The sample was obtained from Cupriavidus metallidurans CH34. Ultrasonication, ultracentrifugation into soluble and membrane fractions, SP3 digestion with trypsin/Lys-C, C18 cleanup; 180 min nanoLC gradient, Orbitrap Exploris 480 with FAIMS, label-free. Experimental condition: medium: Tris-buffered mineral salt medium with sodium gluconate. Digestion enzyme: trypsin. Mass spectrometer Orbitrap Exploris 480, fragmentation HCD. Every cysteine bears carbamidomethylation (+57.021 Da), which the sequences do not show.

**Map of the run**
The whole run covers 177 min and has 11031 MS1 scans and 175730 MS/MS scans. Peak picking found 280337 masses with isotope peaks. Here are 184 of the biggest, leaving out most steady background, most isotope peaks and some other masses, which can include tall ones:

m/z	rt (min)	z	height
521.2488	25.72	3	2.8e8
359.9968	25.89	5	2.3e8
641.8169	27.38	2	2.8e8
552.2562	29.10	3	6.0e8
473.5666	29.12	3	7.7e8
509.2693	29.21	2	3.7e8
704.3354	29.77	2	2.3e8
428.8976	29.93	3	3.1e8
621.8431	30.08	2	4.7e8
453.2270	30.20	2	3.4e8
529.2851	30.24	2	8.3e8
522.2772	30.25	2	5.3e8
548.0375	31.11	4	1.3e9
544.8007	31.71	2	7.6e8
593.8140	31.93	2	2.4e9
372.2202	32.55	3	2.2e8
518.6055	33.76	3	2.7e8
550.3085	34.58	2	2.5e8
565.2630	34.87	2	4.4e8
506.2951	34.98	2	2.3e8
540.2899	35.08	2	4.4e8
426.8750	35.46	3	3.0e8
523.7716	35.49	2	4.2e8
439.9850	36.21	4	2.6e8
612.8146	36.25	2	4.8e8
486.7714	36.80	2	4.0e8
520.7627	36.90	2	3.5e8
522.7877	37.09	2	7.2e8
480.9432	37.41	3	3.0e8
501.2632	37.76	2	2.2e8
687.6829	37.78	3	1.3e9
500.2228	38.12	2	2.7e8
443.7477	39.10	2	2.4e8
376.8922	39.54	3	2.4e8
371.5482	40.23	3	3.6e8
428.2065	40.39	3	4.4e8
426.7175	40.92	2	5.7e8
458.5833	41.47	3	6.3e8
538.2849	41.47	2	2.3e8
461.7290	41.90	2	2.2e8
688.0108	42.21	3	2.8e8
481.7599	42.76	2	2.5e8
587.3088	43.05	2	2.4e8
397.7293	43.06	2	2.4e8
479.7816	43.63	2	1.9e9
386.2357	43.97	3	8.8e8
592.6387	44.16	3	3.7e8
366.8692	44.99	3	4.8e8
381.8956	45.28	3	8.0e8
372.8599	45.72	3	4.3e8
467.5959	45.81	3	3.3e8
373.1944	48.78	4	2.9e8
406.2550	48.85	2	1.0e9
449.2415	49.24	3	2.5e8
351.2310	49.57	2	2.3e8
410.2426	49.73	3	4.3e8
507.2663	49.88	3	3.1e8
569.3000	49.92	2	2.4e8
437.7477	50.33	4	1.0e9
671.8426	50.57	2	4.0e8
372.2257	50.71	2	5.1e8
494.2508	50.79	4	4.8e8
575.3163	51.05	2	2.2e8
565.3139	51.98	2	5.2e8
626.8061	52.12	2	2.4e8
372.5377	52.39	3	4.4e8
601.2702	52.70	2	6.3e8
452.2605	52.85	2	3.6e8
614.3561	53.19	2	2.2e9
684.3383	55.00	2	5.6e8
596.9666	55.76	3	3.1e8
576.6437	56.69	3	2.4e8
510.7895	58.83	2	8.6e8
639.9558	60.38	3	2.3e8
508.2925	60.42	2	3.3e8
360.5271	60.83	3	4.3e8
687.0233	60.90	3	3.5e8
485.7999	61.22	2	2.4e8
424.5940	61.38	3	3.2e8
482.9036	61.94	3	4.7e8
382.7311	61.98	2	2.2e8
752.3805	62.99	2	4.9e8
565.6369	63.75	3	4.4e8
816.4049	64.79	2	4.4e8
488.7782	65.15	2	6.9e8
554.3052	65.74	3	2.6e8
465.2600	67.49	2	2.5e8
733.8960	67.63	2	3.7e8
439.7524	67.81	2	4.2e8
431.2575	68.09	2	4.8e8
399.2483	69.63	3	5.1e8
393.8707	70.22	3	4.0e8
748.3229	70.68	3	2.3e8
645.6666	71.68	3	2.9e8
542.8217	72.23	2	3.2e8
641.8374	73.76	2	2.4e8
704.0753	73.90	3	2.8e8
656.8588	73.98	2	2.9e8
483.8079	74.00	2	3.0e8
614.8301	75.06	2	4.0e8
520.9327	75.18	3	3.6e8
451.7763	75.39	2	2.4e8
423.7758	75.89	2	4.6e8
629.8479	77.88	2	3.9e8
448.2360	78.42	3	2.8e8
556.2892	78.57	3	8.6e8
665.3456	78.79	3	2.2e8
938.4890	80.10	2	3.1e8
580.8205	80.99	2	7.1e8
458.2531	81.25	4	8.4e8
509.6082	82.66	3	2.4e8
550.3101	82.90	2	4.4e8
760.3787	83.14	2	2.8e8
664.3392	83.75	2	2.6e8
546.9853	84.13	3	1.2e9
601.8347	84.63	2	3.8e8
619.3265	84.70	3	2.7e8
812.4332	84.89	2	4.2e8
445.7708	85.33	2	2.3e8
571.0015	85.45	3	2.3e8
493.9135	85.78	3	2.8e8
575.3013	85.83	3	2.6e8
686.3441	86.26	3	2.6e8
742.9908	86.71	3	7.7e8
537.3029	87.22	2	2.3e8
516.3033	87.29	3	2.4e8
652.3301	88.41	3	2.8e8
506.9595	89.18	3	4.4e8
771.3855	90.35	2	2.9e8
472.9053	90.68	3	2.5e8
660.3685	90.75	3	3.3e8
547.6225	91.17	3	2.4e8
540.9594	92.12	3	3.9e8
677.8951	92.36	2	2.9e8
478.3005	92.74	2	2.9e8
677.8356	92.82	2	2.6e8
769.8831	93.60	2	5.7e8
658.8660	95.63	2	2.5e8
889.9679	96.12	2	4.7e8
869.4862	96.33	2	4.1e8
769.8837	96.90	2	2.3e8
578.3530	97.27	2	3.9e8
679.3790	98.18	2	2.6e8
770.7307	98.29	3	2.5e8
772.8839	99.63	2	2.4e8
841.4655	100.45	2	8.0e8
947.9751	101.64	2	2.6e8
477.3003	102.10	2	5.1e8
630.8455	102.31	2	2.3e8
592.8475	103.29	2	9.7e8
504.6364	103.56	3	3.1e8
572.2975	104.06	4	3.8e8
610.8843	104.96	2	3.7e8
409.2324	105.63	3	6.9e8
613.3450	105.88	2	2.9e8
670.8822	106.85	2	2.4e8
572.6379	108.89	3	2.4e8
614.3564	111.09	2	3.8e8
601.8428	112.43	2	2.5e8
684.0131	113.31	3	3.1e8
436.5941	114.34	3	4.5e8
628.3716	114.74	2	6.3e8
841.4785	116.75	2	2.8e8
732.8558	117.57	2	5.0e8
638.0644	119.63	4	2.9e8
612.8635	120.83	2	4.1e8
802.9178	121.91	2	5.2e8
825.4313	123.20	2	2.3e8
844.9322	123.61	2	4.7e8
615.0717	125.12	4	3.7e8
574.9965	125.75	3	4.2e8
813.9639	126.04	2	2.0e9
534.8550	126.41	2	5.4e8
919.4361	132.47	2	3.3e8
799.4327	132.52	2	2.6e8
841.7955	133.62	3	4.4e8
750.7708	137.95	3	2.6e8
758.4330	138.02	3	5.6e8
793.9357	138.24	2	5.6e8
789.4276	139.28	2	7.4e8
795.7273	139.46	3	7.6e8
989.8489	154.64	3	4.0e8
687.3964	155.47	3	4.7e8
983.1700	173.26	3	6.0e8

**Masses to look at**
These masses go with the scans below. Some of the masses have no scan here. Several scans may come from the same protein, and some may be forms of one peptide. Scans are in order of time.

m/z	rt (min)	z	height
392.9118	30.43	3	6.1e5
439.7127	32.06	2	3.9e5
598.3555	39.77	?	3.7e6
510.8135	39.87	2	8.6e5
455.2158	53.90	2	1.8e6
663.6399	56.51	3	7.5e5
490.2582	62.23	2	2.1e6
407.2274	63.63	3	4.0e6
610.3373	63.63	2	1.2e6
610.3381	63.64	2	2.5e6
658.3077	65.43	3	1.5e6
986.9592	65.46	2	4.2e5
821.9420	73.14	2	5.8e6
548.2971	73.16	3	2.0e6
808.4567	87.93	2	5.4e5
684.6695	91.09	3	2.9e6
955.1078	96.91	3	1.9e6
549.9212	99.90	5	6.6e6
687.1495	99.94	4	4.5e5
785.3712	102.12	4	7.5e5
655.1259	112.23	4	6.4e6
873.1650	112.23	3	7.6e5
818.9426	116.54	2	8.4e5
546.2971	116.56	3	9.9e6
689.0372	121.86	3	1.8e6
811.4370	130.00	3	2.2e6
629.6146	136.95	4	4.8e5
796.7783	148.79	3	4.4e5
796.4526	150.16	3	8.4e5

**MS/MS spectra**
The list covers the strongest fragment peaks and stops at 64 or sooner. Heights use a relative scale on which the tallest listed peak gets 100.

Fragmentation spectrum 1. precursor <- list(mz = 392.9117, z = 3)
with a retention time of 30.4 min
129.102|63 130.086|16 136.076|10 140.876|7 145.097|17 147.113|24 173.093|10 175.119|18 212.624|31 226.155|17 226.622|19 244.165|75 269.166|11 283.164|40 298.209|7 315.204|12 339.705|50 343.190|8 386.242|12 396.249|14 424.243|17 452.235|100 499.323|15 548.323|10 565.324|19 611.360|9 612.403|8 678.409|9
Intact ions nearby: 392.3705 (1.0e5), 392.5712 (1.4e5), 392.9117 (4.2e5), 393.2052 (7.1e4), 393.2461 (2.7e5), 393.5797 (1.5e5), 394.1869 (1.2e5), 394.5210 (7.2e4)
Interpreted peaks: 147.113 y1; 244.165 y2; 315.204 y3; 386.242 y4; 499.323 y5; 612.403 y6; 452.235 b4; 226.622 b4++; 565.324 b5; 283.164 b5++; 678.409 b6; 339.705 b6++; 396.249 b7++; 129.102 y1-H2O; 130.086 y1-NH3; 226.155 y2-H2O; 424.243 a4
Sequence: RASHILIAAPK [almost certain, 99%]
Protein: Periplasmic chaperone PpiD (ppiD, Q1LM65)

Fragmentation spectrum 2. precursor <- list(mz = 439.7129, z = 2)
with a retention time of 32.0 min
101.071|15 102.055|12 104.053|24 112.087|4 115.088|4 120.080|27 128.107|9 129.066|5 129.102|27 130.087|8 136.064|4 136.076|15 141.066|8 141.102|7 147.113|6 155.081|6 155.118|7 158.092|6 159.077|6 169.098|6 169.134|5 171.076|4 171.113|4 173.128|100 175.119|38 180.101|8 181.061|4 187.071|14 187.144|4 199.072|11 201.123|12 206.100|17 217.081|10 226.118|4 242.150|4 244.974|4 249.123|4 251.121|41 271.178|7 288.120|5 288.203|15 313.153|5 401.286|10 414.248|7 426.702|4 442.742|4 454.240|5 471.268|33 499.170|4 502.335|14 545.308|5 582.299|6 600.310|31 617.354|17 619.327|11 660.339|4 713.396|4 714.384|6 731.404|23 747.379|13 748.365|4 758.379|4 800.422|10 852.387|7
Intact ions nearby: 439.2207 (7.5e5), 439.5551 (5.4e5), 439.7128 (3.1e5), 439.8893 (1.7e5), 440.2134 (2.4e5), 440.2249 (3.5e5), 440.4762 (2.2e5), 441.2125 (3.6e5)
Interpreted peaks: 175.119 y1; 414.248 y4; 471.268 y5; 600.310 y6; 747.379 y7; 158.092 y1-NH3; 454.240 y5-NH3; 582.299 y6-H2O; 251.121 a2; 226.118 int(GPA); 102.055 imm. E; 104.053 imm. M; 112.087 imm. R-NH3; 120.080 imm. F
Sequence: MFEGPAAR [highly likely, 95%]
Protein: Periplasmic chaperone PpiD (ppiD, Q1LM65)

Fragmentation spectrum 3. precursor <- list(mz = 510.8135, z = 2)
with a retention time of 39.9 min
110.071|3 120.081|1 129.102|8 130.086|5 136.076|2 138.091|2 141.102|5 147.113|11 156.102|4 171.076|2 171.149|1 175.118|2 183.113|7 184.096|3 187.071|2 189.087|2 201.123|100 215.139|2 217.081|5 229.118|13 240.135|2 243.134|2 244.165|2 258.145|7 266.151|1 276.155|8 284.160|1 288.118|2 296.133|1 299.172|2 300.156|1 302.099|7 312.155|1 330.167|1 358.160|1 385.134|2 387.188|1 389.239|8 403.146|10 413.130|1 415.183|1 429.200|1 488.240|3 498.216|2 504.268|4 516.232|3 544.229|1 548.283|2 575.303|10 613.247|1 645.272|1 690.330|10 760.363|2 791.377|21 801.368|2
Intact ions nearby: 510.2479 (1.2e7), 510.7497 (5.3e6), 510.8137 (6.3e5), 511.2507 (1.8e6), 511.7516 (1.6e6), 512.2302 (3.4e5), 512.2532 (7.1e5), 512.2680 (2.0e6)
Interpreted peaks: nothing assigned
Sequence: no reliable match
Some peaks fit a peptide that may have been co-isolated: DLTDADLEK (2+), giving 147.113 y1; 229.118 b2; 276.155 y2; 330.167 b3; 389.239 y3; 504.268 y4; 516.232 b5; 575.303 y5; 690.330 y6; 791.377 y7

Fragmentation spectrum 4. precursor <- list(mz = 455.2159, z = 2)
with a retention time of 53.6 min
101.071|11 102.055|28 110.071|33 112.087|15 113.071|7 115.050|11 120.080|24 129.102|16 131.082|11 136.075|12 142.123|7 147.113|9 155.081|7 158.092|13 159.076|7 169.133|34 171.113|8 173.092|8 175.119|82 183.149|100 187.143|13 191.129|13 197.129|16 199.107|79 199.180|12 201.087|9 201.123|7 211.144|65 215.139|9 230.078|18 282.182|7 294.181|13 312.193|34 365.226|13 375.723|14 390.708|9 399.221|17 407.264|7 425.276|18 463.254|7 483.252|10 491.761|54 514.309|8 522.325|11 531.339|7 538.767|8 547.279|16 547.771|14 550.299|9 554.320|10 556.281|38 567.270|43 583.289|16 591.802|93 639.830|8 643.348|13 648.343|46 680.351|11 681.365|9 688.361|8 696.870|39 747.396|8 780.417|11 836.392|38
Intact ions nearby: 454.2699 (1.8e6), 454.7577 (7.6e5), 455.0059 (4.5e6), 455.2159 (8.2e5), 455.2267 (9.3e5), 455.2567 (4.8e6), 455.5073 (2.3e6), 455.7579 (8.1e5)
Interpreted peaks: 175.119 y1; 567.270 y5; 680.351 y6; 115.050 b2; 230.078 b3; 158.092 y1-NH3; 112.087 imm. R-NH3; 120.080 imm. F
Sequence: GGDLGFMGR [highly likely, 90%]
Protein: Periplasmic chaperone PpiD (ppiD, Q1LM65)

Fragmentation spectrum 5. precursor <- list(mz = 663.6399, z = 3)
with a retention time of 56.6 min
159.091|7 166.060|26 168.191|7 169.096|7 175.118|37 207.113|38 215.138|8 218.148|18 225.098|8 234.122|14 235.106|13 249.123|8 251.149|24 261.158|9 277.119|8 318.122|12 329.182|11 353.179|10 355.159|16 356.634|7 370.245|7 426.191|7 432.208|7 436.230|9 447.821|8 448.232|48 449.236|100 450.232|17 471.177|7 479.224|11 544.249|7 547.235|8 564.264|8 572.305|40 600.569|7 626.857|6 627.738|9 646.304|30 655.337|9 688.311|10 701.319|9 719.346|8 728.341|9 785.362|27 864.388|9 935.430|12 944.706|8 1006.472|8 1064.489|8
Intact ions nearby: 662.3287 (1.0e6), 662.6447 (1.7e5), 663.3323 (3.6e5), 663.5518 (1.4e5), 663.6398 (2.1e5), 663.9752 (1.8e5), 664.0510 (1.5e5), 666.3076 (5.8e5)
Interpreted peaks: 218.148 y2; 572.305 y5; 719.346 y6; 235.106 b2; 864.388 b7; 935.430 b8; 1006.472 b9; 329.182 y3-NH3; 701.319 y6-H2O; 207.113 a2
Sequence: AYYESHLAAYTM[Oxidation]PEQAK [highly likely, 90%]
Protein: Periplasmic chaperone PpiD (ppiD, Q1LM65)

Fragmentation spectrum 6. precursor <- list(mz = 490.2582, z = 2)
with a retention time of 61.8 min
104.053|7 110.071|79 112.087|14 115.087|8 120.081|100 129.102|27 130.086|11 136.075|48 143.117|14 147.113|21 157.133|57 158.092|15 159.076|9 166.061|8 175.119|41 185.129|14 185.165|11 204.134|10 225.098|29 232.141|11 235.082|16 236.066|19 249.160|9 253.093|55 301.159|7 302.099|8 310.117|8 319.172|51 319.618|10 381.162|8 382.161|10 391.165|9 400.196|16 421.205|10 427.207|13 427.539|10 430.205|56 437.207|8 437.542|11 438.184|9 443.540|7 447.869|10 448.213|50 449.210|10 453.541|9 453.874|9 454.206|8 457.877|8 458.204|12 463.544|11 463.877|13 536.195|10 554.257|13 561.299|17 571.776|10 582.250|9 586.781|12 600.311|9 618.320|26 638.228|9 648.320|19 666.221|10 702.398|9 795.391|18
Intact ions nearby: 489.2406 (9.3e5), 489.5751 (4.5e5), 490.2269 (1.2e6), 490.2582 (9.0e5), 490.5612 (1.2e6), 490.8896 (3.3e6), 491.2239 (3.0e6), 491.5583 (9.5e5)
Interpreted peaks: 147.113 y1; 561.299 y5; 648.320 y6; 795.391 y7; 185.129 b2; 129.102 y1-H2O; 130.086 y1-NH3; 157.133 a2; 302.099 int(DDA); 120.081 imm. F
Sequence: ALFSDDAIK [almost certain, 98%]
Protein: Periplasmic chaperone PpiD (ppiD, Q1LM65)

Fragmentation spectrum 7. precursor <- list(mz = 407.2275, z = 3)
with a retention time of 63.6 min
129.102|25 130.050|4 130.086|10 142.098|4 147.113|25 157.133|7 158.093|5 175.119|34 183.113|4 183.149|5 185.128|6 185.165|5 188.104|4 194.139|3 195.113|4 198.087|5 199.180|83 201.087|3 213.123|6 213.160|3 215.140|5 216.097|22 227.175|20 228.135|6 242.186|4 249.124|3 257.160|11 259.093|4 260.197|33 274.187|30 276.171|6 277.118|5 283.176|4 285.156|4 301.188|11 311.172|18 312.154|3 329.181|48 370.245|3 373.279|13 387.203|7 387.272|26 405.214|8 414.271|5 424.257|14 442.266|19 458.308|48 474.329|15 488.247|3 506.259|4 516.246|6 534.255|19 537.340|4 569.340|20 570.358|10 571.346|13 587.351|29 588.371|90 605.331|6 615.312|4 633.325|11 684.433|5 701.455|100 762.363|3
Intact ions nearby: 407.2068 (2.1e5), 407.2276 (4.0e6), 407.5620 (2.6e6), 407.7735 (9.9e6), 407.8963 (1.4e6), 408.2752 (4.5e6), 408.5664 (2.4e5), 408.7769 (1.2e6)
Interpreted peaks: 175.119 y1; 274.187 y2; 387.272 y3; 194.139 y3++; 458.308 y4; 587.351 y5; 276.171 b2; 405.214 b3; 534.255 b4; 633.325 b5; 762.363 b6; 158.093 y1-NH3; 257.160 y2-NH3; 370.245 y3-NH3; 569.340 y5-H2O; 387.203 b3-H2O; 516.246 b4-H2O; 615.312 b5-H2O; 506.259 a4; 605.331 a5
Sequence: KFEEVEALVR [almost certain, 99%]
Protein: Periplasmic chaperone PpiD (ppiD, Q1LM65)

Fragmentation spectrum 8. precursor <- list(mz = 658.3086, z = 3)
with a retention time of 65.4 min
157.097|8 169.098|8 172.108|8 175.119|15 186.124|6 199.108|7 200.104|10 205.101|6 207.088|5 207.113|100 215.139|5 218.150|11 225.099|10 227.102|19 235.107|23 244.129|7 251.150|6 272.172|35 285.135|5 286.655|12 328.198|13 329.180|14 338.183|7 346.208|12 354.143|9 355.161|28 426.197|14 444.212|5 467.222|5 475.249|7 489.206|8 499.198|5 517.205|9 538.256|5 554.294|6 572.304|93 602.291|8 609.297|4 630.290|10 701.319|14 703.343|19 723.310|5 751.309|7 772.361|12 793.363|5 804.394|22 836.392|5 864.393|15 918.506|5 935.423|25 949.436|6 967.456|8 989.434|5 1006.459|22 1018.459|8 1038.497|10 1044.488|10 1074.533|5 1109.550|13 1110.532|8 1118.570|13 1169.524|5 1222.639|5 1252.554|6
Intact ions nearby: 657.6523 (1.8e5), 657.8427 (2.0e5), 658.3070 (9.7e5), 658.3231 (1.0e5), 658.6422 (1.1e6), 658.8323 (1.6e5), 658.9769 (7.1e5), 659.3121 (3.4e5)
Compared with scan 5, this peptide measures about 15.99 Da lighter. The peaks in common include scan 5's b2, b7, b8, b9, y2 and y5. Shifted by that mass: that scan's y6 to 703.343.
Interpreted peaks: 218.150 y2; 346.208 y3; 475.249 y4; 572.304 y5; 286.655 y5++; 703.343 y6; 804.394 y7; 967.456 y8; 1038.497 y9; 235.107 b2; 751.309 b6; 864.393 b7; 935.423 b8; 1006.459 b9; 1169.524 b10; 701.319 b12++; 328.198 y3-H2O; 329.180 y3-NH3; 554.294 y5-H2O; 949.436 y8-H2O; 1252.554 b11-H2O; 207.113 a2; 723.310 a6; 836.392 a7; 172.108 int(QA-CO); 199.108 int(PE-CO); 200.104 int(QA); 207.088 int(SH-H2O); 225.099 int(SH); 227.102 int(PE); 251.150 int(HL); 338.183 int(SHL); 354.143 int(ESH); 355.161 int(PEQ); 426.197 int(PEQA); 467.222 int(ESHL); 517.205 int(YESH)
Sequence: AYYESHLAAYTMPEQAK [almost certain, 99%]
Protein: Periplasmic chaperone PpiD (ppiD, Q1LM65)

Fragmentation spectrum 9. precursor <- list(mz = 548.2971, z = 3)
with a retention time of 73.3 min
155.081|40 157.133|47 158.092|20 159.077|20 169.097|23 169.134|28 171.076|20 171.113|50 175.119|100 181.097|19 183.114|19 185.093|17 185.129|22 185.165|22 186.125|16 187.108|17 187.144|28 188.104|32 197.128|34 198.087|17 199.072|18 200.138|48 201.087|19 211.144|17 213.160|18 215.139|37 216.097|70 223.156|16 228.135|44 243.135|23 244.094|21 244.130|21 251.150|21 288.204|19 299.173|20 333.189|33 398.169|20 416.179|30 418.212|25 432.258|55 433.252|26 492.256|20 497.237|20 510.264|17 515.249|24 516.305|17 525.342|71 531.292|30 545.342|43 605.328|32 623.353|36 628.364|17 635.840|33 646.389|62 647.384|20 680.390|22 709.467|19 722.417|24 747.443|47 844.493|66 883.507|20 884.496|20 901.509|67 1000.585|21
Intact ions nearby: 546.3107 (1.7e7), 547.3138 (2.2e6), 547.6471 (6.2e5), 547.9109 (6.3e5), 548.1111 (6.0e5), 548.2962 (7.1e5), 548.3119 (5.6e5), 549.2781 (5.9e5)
Interpreted peaks: 175.119 y1; 333.189 y3; 432.258 y4; 545.342 y5; 646.389 y6; 747.443 y7; 844.493 y8; 901.509 y9; 1000.585 y10; 216.097 b2; 416.179 b4; 515.249 b5; 158.092 y1-NH3; 883.507 y9-H2O; 884.496 y9-NH3; 198.087 b2-H2O; 199.072 b2-NH3; 398.169 b4-H2O; 497.237 b5-H2O; 188.104 a2; 155.081 int(GP); 159.077 int(SA); 169.097 int(VS-H2O); 171.113 int(AV); 185.165 int(LV-CO); 187.108 int(VS); 187.144 int(TL-CO); 197.128 int(TL-H2O); 200.138 int(VQ-CO); 201.087 int(EA); 213.160 int(LV); 215.139 int(TL); 228.135 int(VQ); 299.173 int(AVQ)
Sequence: NTEAVQVGPTTLVSAR [almost certain, 99%]
Protein: Periplasmic chaperone PpiD (ppiD, Q1LM65)

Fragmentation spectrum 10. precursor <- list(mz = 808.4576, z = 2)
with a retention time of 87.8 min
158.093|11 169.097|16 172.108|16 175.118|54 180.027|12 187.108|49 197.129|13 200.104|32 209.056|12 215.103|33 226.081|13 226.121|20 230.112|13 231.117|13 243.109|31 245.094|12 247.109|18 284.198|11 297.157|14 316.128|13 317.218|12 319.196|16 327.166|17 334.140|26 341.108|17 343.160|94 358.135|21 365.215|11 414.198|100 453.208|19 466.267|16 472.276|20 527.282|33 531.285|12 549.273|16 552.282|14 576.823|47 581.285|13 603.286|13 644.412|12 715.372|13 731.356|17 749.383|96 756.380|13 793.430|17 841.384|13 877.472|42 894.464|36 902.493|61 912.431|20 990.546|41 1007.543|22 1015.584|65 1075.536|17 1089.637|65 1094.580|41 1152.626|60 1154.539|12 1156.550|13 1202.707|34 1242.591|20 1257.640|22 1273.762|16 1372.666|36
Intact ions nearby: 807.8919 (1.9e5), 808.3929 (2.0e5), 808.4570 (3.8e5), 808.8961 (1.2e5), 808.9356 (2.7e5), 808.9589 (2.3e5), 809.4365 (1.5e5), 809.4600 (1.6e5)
Interpreted peaks: 319.196 y3; 466.267 y4; 581.285 y5; 749.383 y7; 877.472 y8; 990.546 y9; 1089.637 y10; 1202.707 y11; 1273.762 y12; 215.103 b2; 343.160 b3; 414.198 b4; 527.282 b5; 187.108 a2; 284.198 int(AIV); 334.140 int(ADF)
Sequence: DVQAIVIKPADFTAK [almost certain, 99%]
Protein: Periplasmic chaperone PpiD (ppiD, Q1LM65)
Probable second peptide in the scan: NQDYSLTQIVYDR (2+), giving 175.118 y1; 243.109 b2; 358.135 b3; 453.208 y3; 894.464 y7; 1007.543 y8; 1094.580 y9; 1257.640 y10; 1372.666 y11

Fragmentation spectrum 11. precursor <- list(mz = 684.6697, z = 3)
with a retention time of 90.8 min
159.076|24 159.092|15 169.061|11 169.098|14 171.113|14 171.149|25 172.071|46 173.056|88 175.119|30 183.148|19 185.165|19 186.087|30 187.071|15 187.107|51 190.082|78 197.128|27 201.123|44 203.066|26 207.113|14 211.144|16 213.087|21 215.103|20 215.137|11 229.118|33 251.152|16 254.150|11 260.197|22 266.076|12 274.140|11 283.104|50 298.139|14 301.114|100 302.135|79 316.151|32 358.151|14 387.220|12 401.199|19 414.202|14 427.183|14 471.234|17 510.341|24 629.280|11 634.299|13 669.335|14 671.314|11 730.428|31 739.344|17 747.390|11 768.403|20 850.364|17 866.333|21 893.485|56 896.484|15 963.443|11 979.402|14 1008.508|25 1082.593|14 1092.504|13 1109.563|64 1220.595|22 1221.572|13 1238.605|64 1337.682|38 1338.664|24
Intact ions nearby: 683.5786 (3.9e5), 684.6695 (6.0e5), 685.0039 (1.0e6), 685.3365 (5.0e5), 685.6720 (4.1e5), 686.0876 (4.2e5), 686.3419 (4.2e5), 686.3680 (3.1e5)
Interpreted peaks: 260.197 y2; 510.341 y4; 730.428 y6; 893.485 y7; 1008.508 y8; 1109.563 y9; 1238.605 y10; 1337.682 y11; 669.335 y11++; 173.056 b2; 301.114 b3; 414.202 b4; 1220.595 y10-H2O; 1221.572 y10-NH3; 283.104 b3-H2O; 298.139 int(ISD-H2O); 302.135 int(SDV); 316.151 int(ISD); 358.151 int(GYH); 471.234 int(GYHI)
Sequence: DGQISDVVETDYGYHIIK [almost certain, 99%]
Protein: Periplasmic chaperone PpiD (ppiD, Q1LM65)

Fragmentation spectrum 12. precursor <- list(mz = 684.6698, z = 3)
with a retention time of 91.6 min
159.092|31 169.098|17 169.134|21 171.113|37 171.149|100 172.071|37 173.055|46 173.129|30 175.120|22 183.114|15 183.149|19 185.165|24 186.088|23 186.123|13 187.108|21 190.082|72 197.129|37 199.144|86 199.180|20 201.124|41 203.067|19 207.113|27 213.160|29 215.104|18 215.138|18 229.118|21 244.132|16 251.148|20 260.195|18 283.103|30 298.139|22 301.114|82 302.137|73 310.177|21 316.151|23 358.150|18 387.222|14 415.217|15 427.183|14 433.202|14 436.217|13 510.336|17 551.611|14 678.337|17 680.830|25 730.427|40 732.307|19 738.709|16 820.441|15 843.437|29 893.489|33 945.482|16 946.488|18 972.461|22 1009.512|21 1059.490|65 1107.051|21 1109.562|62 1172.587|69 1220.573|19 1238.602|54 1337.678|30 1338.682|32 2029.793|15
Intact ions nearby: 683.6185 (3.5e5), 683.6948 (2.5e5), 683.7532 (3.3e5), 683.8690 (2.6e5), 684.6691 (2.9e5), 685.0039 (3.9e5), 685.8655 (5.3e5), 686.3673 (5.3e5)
Same precursor as scan 11. Shared peaks include scan 11's b3, y2, y4, y6, y7, y9, y10 and y11.
Interpreted peaks: 260.195 y2; 510.336 y4; 730.427 y6; 893.489 y7; 1109.562 y9; 1238.602 y10; 1337.678 y11; 173.055 b2; 301.114 b3; 1220.573 y10-H2O; 283.103 b3-H2O; 298.139 int(ISD-H2O); 302.137 int(SDV); 316.151 int(ISD); 358.150 int(GYH); 415.217 int(ISDV); 1338.682 y11 isotope
Sequence: DGQISDVVETDYGYHIIK [almost certain, 99%]
Protein: Periplasmic chaperone PpiD (ppiD, Q1LM65)

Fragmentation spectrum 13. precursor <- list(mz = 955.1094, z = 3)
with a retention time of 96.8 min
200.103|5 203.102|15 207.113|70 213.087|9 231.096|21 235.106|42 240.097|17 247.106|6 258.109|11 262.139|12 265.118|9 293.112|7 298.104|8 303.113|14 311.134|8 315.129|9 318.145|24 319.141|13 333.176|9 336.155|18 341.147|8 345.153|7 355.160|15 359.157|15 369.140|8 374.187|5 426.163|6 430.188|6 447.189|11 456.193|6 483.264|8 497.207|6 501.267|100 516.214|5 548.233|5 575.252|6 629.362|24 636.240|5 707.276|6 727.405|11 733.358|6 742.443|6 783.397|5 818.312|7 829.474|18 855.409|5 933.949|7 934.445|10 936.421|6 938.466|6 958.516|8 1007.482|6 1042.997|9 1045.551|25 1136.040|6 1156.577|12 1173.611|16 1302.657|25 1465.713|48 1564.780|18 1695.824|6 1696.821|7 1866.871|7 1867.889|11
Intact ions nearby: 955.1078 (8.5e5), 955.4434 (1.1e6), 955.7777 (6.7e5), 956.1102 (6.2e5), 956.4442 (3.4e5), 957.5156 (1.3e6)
Interpreted peaks: 262.139 y2; 333.176 y3; 501.267 y5; 629.362 y6; 742.443 y7; 829.474 y8; 958.516 y9; 1045.551 y10; 1173.611 y11; 1302.657 y12; 1465.713 y13; 733.358 y13++; 1564.780 y14; 1695.824 y15; 1866.871 y17; 933.949 y17++; 1007.482 y18++; 1042.997 y19++; 1136.040 y21++; 235.106 b2; 336.155 b3; 1156.577 y11-NH3; 318.145 b3-H2O; 447.189 b4-H2O; 575.252 b5-H2O; 207.113 a2; 200.103 int(QA); 203.102 int(TE-CO); 213.087 int(TE-H2O); 231.096 int(TE); 240.097 int(EQ-H2O); 247.106 int(YT-H2O); 258.109 int(EQ); 265.118 int(YT); 293.112 int(YE); 303.113 int(GNM); 315.129 int(QAD); 319.141 int(FGN); 341.147 int(TEQ-H2O); 355.160 int(PAAD); 359.157 int(TEQ); 934.445 y17++ isotope; 1696.821 y15 isotope; 1867.889 y17 isotope
Sequence: AYTEQADAFGNMVYEQSESLKPAADK [almost certain, 99%]
Protein: Periplasmic chaperone PpiD (ppiD, Q1LM65)

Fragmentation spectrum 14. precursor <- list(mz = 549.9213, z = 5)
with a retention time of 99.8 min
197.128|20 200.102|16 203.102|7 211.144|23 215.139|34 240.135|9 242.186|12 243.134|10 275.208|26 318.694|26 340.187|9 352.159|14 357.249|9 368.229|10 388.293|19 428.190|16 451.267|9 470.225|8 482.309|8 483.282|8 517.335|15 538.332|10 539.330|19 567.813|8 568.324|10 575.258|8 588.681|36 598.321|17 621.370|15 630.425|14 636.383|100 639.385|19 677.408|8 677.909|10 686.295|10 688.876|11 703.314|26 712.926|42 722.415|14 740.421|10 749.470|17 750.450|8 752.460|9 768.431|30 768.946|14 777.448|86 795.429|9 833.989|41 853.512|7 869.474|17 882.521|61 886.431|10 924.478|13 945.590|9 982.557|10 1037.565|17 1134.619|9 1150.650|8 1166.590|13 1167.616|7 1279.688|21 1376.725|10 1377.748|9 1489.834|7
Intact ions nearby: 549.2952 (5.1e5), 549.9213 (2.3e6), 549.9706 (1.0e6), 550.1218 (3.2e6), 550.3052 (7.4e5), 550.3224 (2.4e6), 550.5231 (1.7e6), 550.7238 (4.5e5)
Interpreted peaks: 275.208 y2; 388.293 y3; 517.335 y4; 630.425 y5; 677.408 y11++; 712.926 y12++; 777.448 y13++; 833.989 y14++; 882.521 y15++; 588.681 y15+++; 215.139 b2; 752.460 b8; 853.512 b9; 982.557 b10; 197.128 b2-H2O; 211.144 int(PL); 240.135 int(PAA); 242.186 int(IK); 243.134 int(LE); 340.187 int(EPL); 368.229 int(KPAA); 470.225 int(PAATE); 677.909 y11++ isotope
Sequence: LTGIKPAATEPLEAVRPELEIELKK [almost certain, 99%]
Protein: Periplasmic chaperone PpiD (ppiD, Q1LM65)

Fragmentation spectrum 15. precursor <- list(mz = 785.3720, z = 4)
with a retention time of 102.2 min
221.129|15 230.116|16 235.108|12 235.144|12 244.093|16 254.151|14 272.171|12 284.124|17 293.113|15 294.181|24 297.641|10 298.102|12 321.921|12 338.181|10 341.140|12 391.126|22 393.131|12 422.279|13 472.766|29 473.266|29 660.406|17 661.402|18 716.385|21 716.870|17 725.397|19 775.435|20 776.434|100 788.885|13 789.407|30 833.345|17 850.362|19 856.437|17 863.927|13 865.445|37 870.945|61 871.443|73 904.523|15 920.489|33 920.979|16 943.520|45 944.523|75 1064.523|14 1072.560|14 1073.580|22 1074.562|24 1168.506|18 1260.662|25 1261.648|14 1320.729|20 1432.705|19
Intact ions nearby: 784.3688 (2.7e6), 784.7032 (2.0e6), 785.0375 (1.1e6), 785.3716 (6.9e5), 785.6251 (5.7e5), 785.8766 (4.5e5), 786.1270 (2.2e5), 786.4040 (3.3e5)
Compared with scan 13, the neutral mass is about 275.15 Da heavier. Shared peaks include that scan's b2. Shifted by that mass, divided by the ion's charge: scan 13's y5 to 776.434 (y7 here), y6 to 904.523 (y8 here), y10 to 1320.729 (y12 here), y13++ to 870.945 (y15++ here).
Interpreted peaks: 294.181 y2; 422.279 y3; 776.434 y7; 904.523 y8; 1320.729 y12; 789.407 y14++; 870.945 y15++; 920.489 y16++; 235.108 b2; 850.362 b8; 1168.506 b11; 716.385 y13-NH3++; 833.345 b8-NH3; 871.443 y15++ isotope
Sequence: AYTEQADAFGNMVYEQSESLKPAADKFK [highly likely, 90%]
Protein: Periplasmic chaperone PpiD (ppiD, Q1LM65)

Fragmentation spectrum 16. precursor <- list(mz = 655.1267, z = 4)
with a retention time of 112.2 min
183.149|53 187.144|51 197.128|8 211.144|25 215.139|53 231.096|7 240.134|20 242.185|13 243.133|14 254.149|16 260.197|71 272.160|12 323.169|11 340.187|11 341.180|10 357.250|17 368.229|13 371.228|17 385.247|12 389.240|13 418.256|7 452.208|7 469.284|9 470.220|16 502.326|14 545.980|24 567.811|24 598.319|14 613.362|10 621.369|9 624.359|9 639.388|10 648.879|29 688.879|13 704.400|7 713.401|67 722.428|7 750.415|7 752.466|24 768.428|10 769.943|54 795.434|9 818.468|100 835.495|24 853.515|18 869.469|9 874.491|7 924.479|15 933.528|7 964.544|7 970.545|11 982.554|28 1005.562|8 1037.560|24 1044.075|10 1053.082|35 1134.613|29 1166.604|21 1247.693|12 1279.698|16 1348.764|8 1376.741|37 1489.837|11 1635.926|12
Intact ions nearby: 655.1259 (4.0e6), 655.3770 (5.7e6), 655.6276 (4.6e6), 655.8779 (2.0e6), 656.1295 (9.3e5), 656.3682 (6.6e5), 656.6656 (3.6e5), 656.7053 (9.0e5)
Against scan 14, this peptide measures about 128.09 Da lighter. Shared peaks include scan 14's b2, b8, b9 and b10. Shifted by that mass, divided by the ion's charge: scan 14's y3 to 260.197 (y2 here), y4 to 389.240 (y3 here), y5 to 502.326 (y4 here), y11++ to 613.362 (y10++ here), y12++ to 648.879 (y11++ here).
Interpreted peaks: 260.197 y2; 389.240 y3; 502.326 y4; 970.545 y8; 613.362 y10++; 648.879 y11++; 713.401 y12++; 769.943 y13++; 1635.926 y14; 818.468 y14++; 545.980 y14+++; 1053.082 y19++; 215.139 b2; 272.160 b3; 385.247 b4; 752.466 b8; 853.515 b9; 982.554 b10; 242.185 y2-H2O; 371.228 y3-H2O; 704.400 y12-H2O++; 1044.075 y19-H2O++; 197.128 b2-H2O; 254.149 b3-H2O; 835.495 b9-H2O; 418.256 b9-H2O++; 964.544 b10-H2O; 187.144 a2; 357.250 a4; 183.149 int(PL-CO); 211.144 int(PL); 231.096 int(TE); 240.134 int(PAA); 243.133 int(LE); 340.187 int(EPL); 341.180 int(PAAT); 368.229 int(KPAA)
Sequence: LTGIKPAATEPLEAVRPELEIELK [almost certain, 99%]
Protein: Periplasmic chaperone PpiD (ppiD, Q1LM65)

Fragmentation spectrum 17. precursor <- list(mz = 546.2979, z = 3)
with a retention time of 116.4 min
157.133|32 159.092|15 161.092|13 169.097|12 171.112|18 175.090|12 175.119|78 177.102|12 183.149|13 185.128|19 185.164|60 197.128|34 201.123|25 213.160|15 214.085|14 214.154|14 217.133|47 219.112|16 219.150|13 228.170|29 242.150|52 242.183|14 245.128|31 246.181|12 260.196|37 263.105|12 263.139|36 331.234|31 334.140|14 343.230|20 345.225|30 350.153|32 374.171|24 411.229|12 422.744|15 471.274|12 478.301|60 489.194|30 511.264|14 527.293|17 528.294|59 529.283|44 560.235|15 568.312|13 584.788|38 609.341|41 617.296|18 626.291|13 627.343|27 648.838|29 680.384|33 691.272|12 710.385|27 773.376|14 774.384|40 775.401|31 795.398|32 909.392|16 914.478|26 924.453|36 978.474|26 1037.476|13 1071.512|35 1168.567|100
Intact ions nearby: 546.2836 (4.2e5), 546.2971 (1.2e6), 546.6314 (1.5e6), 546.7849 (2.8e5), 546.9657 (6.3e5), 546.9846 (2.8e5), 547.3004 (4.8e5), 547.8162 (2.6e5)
Interpreted peaks: 260.196 y2; 331.234 y3; 478.301 y4; 609.341 y5; 680.384 y6; 795.398 y7; 924.453 y8; 1071.512 y9; 1168.567 y10; 584.788 y10++; 648.838 y11++; 527.293 y14+++; 242.150 b3; 214.154 a3; 350.153 int(AMF); 374.171 int(PFE); 489.194 int(PFED); 560.235 int(PFEDA); 691.272 int(PFEDAM)
Sequence: GALVKPFEDAMFALK [almost certain, 99%]
Protein: Periplasmic chaperone PpiD (ppiD, Q1LM65)

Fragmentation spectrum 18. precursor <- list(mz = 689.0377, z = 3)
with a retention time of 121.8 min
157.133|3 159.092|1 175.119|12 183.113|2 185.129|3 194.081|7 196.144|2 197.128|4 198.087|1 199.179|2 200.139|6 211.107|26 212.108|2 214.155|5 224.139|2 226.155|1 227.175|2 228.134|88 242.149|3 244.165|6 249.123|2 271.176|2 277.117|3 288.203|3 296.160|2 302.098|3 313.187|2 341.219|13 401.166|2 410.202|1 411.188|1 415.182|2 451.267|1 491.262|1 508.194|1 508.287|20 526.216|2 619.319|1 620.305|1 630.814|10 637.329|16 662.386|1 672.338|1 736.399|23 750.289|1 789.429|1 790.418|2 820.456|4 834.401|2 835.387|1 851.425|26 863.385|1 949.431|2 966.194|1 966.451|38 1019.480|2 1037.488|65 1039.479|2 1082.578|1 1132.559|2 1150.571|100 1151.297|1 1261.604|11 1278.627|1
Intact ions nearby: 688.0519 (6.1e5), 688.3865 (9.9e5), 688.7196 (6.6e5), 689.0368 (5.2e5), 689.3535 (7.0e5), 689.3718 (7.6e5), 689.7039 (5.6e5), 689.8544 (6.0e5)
Interpreted peaks: 244.165 y2; 662.386 y6; 820.456 y8; 277.117 b2; 834.401 b7; 1132.559 b11; 226.155 y2-H2O; 249.123 a2
Sequence: FELSTQQLGGAIGTTAFVPK [about even, 60%]
Protein: Periplasmic chaperone PpiD (ppiD, Q1LM65), if the peptide is right

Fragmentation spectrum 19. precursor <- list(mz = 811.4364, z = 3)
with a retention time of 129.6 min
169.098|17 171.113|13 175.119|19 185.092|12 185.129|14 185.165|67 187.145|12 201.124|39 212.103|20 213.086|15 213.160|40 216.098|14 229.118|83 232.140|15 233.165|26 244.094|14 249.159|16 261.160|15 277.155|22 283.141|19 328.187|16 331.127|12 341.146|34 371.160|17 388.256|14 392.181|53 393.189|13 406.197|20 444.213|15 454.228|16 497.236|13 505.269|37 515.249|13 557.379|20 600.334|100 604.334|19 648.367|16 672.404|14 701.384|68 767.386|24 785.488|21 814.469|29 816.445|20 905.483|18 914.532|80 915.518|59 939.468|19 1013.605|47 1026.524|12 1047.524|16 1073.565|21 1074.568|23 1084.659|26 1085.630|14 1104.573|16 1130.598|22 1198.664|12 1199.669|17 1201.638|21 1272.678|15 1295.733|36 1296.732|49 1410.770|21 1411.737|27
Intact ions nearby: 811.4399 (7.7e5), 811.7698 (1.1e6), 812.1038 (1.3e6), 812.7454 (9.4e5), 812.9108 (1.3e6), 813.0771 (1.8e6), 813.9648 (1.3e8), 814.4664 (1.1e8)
Interpreted peaks: 388.256 y3; 600.334 y5; 701.384 y6; 814.469 y7; 915.518 y8; 1130.598 y10; 1201.638 y11; 1272.678 y12; 229.118 b2; 392.181 b3; 505.269 b4; 604.334 b5; 1047.524 b10; 201.124 a2; 244.094 int(GDA); 331.127 int(SGDA); 341.146 int(PDQ); 406.197 int(EYL); 454.228 int(PDQL)
Sequence: VEYLVLSGDALAASQTITPDQLK [almost certain, 99%]
Protein: Periplasmic chaperone PpiD (ppiD, Q1LM65)
Probable second peptide in the scan: IVDPNAVELDLLVGR (2+), giving 175.119 y1; 213.160 b2; 232.140 y2; 328.187 b3; 557.379 y5; 672.404 y6; 785.488 y7; 914.532 y8; 1013.605 y9; 1295.733 y12

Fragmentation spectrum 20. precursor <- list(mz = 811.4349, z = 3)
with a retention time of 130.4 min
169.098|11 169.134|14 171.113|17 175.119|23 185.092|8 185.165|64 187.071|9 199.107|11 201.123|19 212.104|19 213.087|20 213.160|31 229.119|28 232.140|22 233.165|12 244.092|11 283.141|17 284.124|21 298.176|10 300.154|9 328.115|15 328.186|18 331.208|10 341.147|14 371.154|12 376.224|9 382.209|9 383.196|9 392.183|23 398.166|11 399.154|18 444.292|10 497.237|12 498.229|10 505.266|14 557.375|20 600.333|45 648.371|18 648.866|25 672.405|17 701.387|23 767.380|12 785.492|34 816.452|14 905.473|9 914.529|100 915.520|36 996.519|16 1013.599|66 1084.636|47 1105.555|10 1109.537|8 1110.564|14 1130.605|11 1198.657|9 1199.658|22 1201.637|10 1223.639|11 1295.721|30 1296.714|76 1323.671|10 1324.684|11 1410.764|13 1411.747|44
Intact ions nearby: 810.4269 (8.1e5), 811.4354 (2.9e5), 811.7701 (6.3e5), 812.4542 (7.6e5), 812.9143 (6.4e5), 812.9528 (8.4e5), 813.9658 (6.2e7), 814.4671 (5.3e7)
The same precursor as scan 19. Recurring here: that scan's b2, b3, b4, y5, y6, y8, y10 and y11.
Interpreted peaks: 600.333 y5; 701.387 y6; 915.520 y8; 1130.605 y10; 1201.637 y11; 229.119 b2; 392.183 b3; 505.266 b4; 201.123 a2
Sequence: VEYLVLSGDALAASQTITPDQLK [highly likely, 90%]
Protein: Periplasmic chaperone PpiD (ppiD, Q1LM65)
Probable second peptide in the scan: IVDPNAVELDLLVGR (2+), giving 175.119 y1; 213.160 b2; 232.140 y2; 328.186 b3; 331.208 y3; 444.292 y4; 557.375 y5; 672.405 y6; 785.492 y7; 914.529 y8; 1013.599 y9; 1084.636 y10; 1410.764 y13

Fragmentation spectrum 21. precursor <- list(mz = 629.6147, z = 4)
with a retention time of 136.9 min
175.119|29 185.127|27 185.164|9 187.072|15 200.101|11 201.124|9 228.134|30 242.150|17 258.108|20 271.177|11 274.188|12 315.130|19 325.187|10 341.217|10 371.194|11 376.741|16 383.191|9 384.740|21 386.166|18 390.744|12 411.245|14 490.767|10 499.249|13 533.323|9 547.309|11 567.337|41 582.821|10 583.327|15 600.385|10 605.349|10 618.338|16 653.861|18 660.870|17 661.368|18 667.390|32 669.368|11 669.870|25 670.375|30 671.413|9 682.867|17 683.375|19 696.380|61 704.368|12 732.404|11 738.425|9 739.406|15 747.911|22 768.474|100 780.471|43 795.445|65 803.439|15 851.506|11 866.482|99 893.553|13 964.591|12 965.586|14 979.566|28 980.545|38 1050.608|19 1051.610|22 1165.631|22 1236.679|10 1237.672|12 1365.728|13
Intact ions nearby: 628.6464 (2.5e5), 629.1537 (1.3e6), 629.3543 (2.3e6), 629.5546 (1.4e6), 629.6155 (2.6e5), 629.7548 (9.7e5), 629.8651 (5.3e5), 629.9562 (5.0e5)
Interpreted peaks: 175.119 y1; 600.385 y5; 671.413 y6; 768.474 y7; 384.740 y7++; 490.767 b9++; 547.309 b10++; 582.821 b11++; 618.338 b12++; 653.861 b13++; 583.327 b17+++; 1050.608 b21++; 271.177 y2-NH3; 667.390 y13-H2O++; 325.187 b6-NH3++; 315.130 int(DAQ)
Sequence: KHLTVSDAQIAAAIQSIPAIAQLR [highly likely, 90%]
Protein: Periplasmic chaperone PpiD (ppiD, Q1LM65)
Probable second peptide in the scan: KRPDAVIIATGSEVGLAVGAADALAVEGVHVR (5+), giving 274.188 y2; 411.245 y3; 567.337 y5; 696.380 y6; 780.471 b7; 795.445 y7; 866.482 y8; 893.553 b8; 964.591 b9; 979.566 y9; 1165.631 y11

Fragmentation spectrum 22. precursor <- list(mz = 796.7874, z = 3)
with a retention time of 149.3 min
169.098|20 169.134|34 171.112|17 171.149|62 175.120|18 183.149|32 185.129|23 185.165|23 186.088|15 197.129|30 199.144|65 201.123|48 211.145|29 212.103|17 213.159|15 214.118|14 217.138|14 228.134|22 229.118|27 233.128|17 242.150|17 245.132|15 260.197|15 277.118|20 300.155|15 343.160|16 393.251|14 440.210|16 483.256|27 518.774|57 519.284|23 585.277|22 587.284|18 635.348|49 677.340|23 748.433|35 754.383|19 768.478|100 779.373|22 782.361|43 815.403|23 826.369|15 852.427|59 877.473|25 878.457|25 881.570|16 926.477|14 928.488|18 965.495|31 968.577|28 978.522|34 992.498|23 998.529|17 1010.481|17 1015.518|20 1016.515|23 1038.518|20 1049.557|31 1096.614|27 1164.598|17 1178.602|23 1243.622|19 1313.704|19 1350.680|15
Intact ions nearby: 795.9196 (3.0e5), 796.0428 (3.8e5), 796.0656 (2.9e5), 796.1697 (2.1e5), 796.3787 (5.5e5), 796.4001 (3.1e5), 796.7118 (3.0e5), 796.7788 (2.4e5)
Interpreted peaks: 175.120 y1; 768.478 y7; 881.570 y8; 968.577 y9; 852.427 b8; 965.495 b9; 483.256 b9++; 518.774 b10++; 1178.602 b12; 214.118 int(AAA)
Sequence: HLTVSDAQIAAAIQSIPAIAQLR via the M+1 peak [about even, 55%]
Protein: Periplasmic chaperone PpiD (ppiD, Q1LM65), if the peptide is right

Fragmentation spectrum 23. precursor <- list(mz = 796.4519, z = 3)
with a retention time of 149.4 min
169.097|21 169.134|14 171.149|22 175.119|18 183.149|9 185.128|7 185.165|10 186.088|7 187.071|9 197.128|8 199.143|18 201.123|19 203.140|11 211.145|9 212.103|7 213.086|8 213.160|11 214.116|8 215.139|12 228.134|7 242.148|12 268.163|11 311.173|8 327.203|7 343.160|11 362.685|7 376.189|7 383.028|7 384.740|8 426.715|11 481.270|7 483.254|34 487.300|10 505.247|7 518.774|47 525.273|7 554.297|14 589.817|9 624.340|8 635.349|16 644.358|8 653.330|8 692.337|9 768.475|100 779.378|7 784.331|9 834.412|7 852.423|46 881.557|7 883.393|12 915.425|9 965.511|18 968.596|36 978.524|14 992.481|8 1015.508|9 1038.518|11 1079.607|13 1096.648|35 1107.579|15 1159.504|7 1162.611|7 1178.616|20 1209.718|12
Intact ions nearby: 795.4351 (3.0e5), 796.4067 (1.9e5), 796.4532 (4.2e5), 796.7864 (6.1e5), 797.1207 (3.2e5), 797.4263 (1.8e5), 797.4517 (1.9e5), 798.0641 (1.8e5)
Compared with scan 21, the neutral mass is about 128.10 Da lighter. Recurring here: scan 21's y1, y7 and y7++. Shifted by that mass, divided by the ion's charge: that scan's b9++ to 426.715 (b8++ here), b10++ to 483.254 (b9++ here), b11++ to 518.774 (b10++ here), b12++ to 554.297 (b11++ here), b13++ to 589.817 (b12++ here).
Interpreted peaks: 175.119 y1; 487.300 y4; 768.475 y7; 384.740 y7++; 881.557 y8; 968.596 y9; 1096.648 y10; 1209.718 y11; 653.330 b6; 362.685 b7++; 852.423 b8; 426.715 b8++; 965.511 b9; 483.254 b9++; 518.774 b10++; 1107.579 b11; 554.297 b11++; 1178.616 b12; 589.817 b12++; 834.412 b8-H2O; 169.097 int(PA); 183.149 int(IP-CO); 185.128 int(IA); 187.071 int(DA); 197.128 int(LT-H2O); 201.123 int(TV); 211.145 int(IP); 215.139 int(LT); 242.148 int(QI); 327.203 int(IAAA)
Sequence: HLTVSDAQIAAAIQSIPAIAQLR [almost certain, 99%]
Protein: Periplasmic chaperone PpiD (ppiD, Q1LM65)

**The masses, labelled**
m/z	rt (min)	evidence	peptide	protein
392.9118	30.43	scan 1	RASHILIAAPK	ppiD
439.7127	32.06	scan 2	MFEGPAAR	ppiD
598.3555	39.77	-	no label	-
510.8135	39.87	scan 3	no label	-
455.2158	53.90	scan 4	GGDLGFMGR	ppiD
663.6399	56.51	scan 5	AYYESHLAAYTM[Oxidation]PEQAK	ppiD
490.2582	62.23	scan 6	ALFSDDAIK	ppiD
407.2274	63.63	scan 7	KFEEVEALVR	ppiD
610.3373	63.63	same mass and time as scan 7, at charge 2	KFEEVEALVR	ppiD
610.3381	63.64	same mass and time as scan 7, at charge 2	KFEEVEALVR	ppiD
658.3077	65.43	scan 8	AYYESHLAAYTMPEQAK	ppiD
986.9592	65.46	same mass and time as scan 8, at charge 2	AYYESHLAAYTMPEQAK	ppiD
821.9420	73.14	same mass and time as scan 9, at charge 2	NTEAVQVGPTTLVSAR	ppiD
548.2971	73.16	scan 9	NTEAVQVGPTTLVSAR	ppiD
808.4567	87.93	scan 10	DVQAIVIKPADFTAK	ppiD
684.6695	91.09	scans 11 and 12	DGQISDVVETDYGYHIIK	ppiD
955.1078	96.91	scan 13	AYTEQADAFGNMVYEQSESLKPAADK	ppiD
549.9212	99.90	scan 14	LTGIKPAATEPLEAVRPELEIELKK	ppiD
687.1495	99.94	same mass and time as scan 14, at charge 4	LTGIKPAATEPLEAVRPELEIELKK	ppiD
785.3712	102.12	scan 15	AYTEQADAFGNMVYEQSESLKPAADKFK	ppiD
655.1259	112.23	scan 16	LTGIKPAATEPLEAVRPELEIELK	ppiD
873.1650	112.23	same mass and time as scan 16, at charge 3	LTGIKPAATEPLEAVRPELEIELK	ppiD
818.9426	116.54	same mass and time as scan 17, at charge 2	GALVKPFEDAMFALK	ppiD
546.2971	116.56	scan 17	GALVKPFEDAMFALK	ppiD
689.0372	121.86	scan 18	FELSTQQLGGAIGTTAFVPK (uncertain)	ppiD, if the peptide is right
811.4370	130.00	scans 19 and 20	VEYLVLSGDALAASQTITPDQLK	ppiD
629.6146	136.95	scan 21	KHLTVSDAQIAAAIQSIPAIAQLR	ppiD
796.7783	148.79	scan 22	HLTVSDAQIAAAIQSIPAIAQLR via the M+1 peak (uncertain)	ppiD, if the peptide is right
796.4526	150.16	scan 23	HLTVSDAQIAAAIQSIPAIAQLR	ppiD

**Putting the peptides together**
- Scans 1, 2, 4, 5, 6, 7, 8, 9, 10, 11, 12, 13, 14, 15, 16, 17, 19, 20, 21 and 23: 17 peptides of Periplasmic chaperone PpiD (ppiD, Q1LM65). These scans cover residues 78-85, 105-128, 193-207, 217-256, 273-283, 328-394, 400-427, 458-466, 470-485 and 496-505 of its 647 residues. Scans 18 and 22 may belong here too.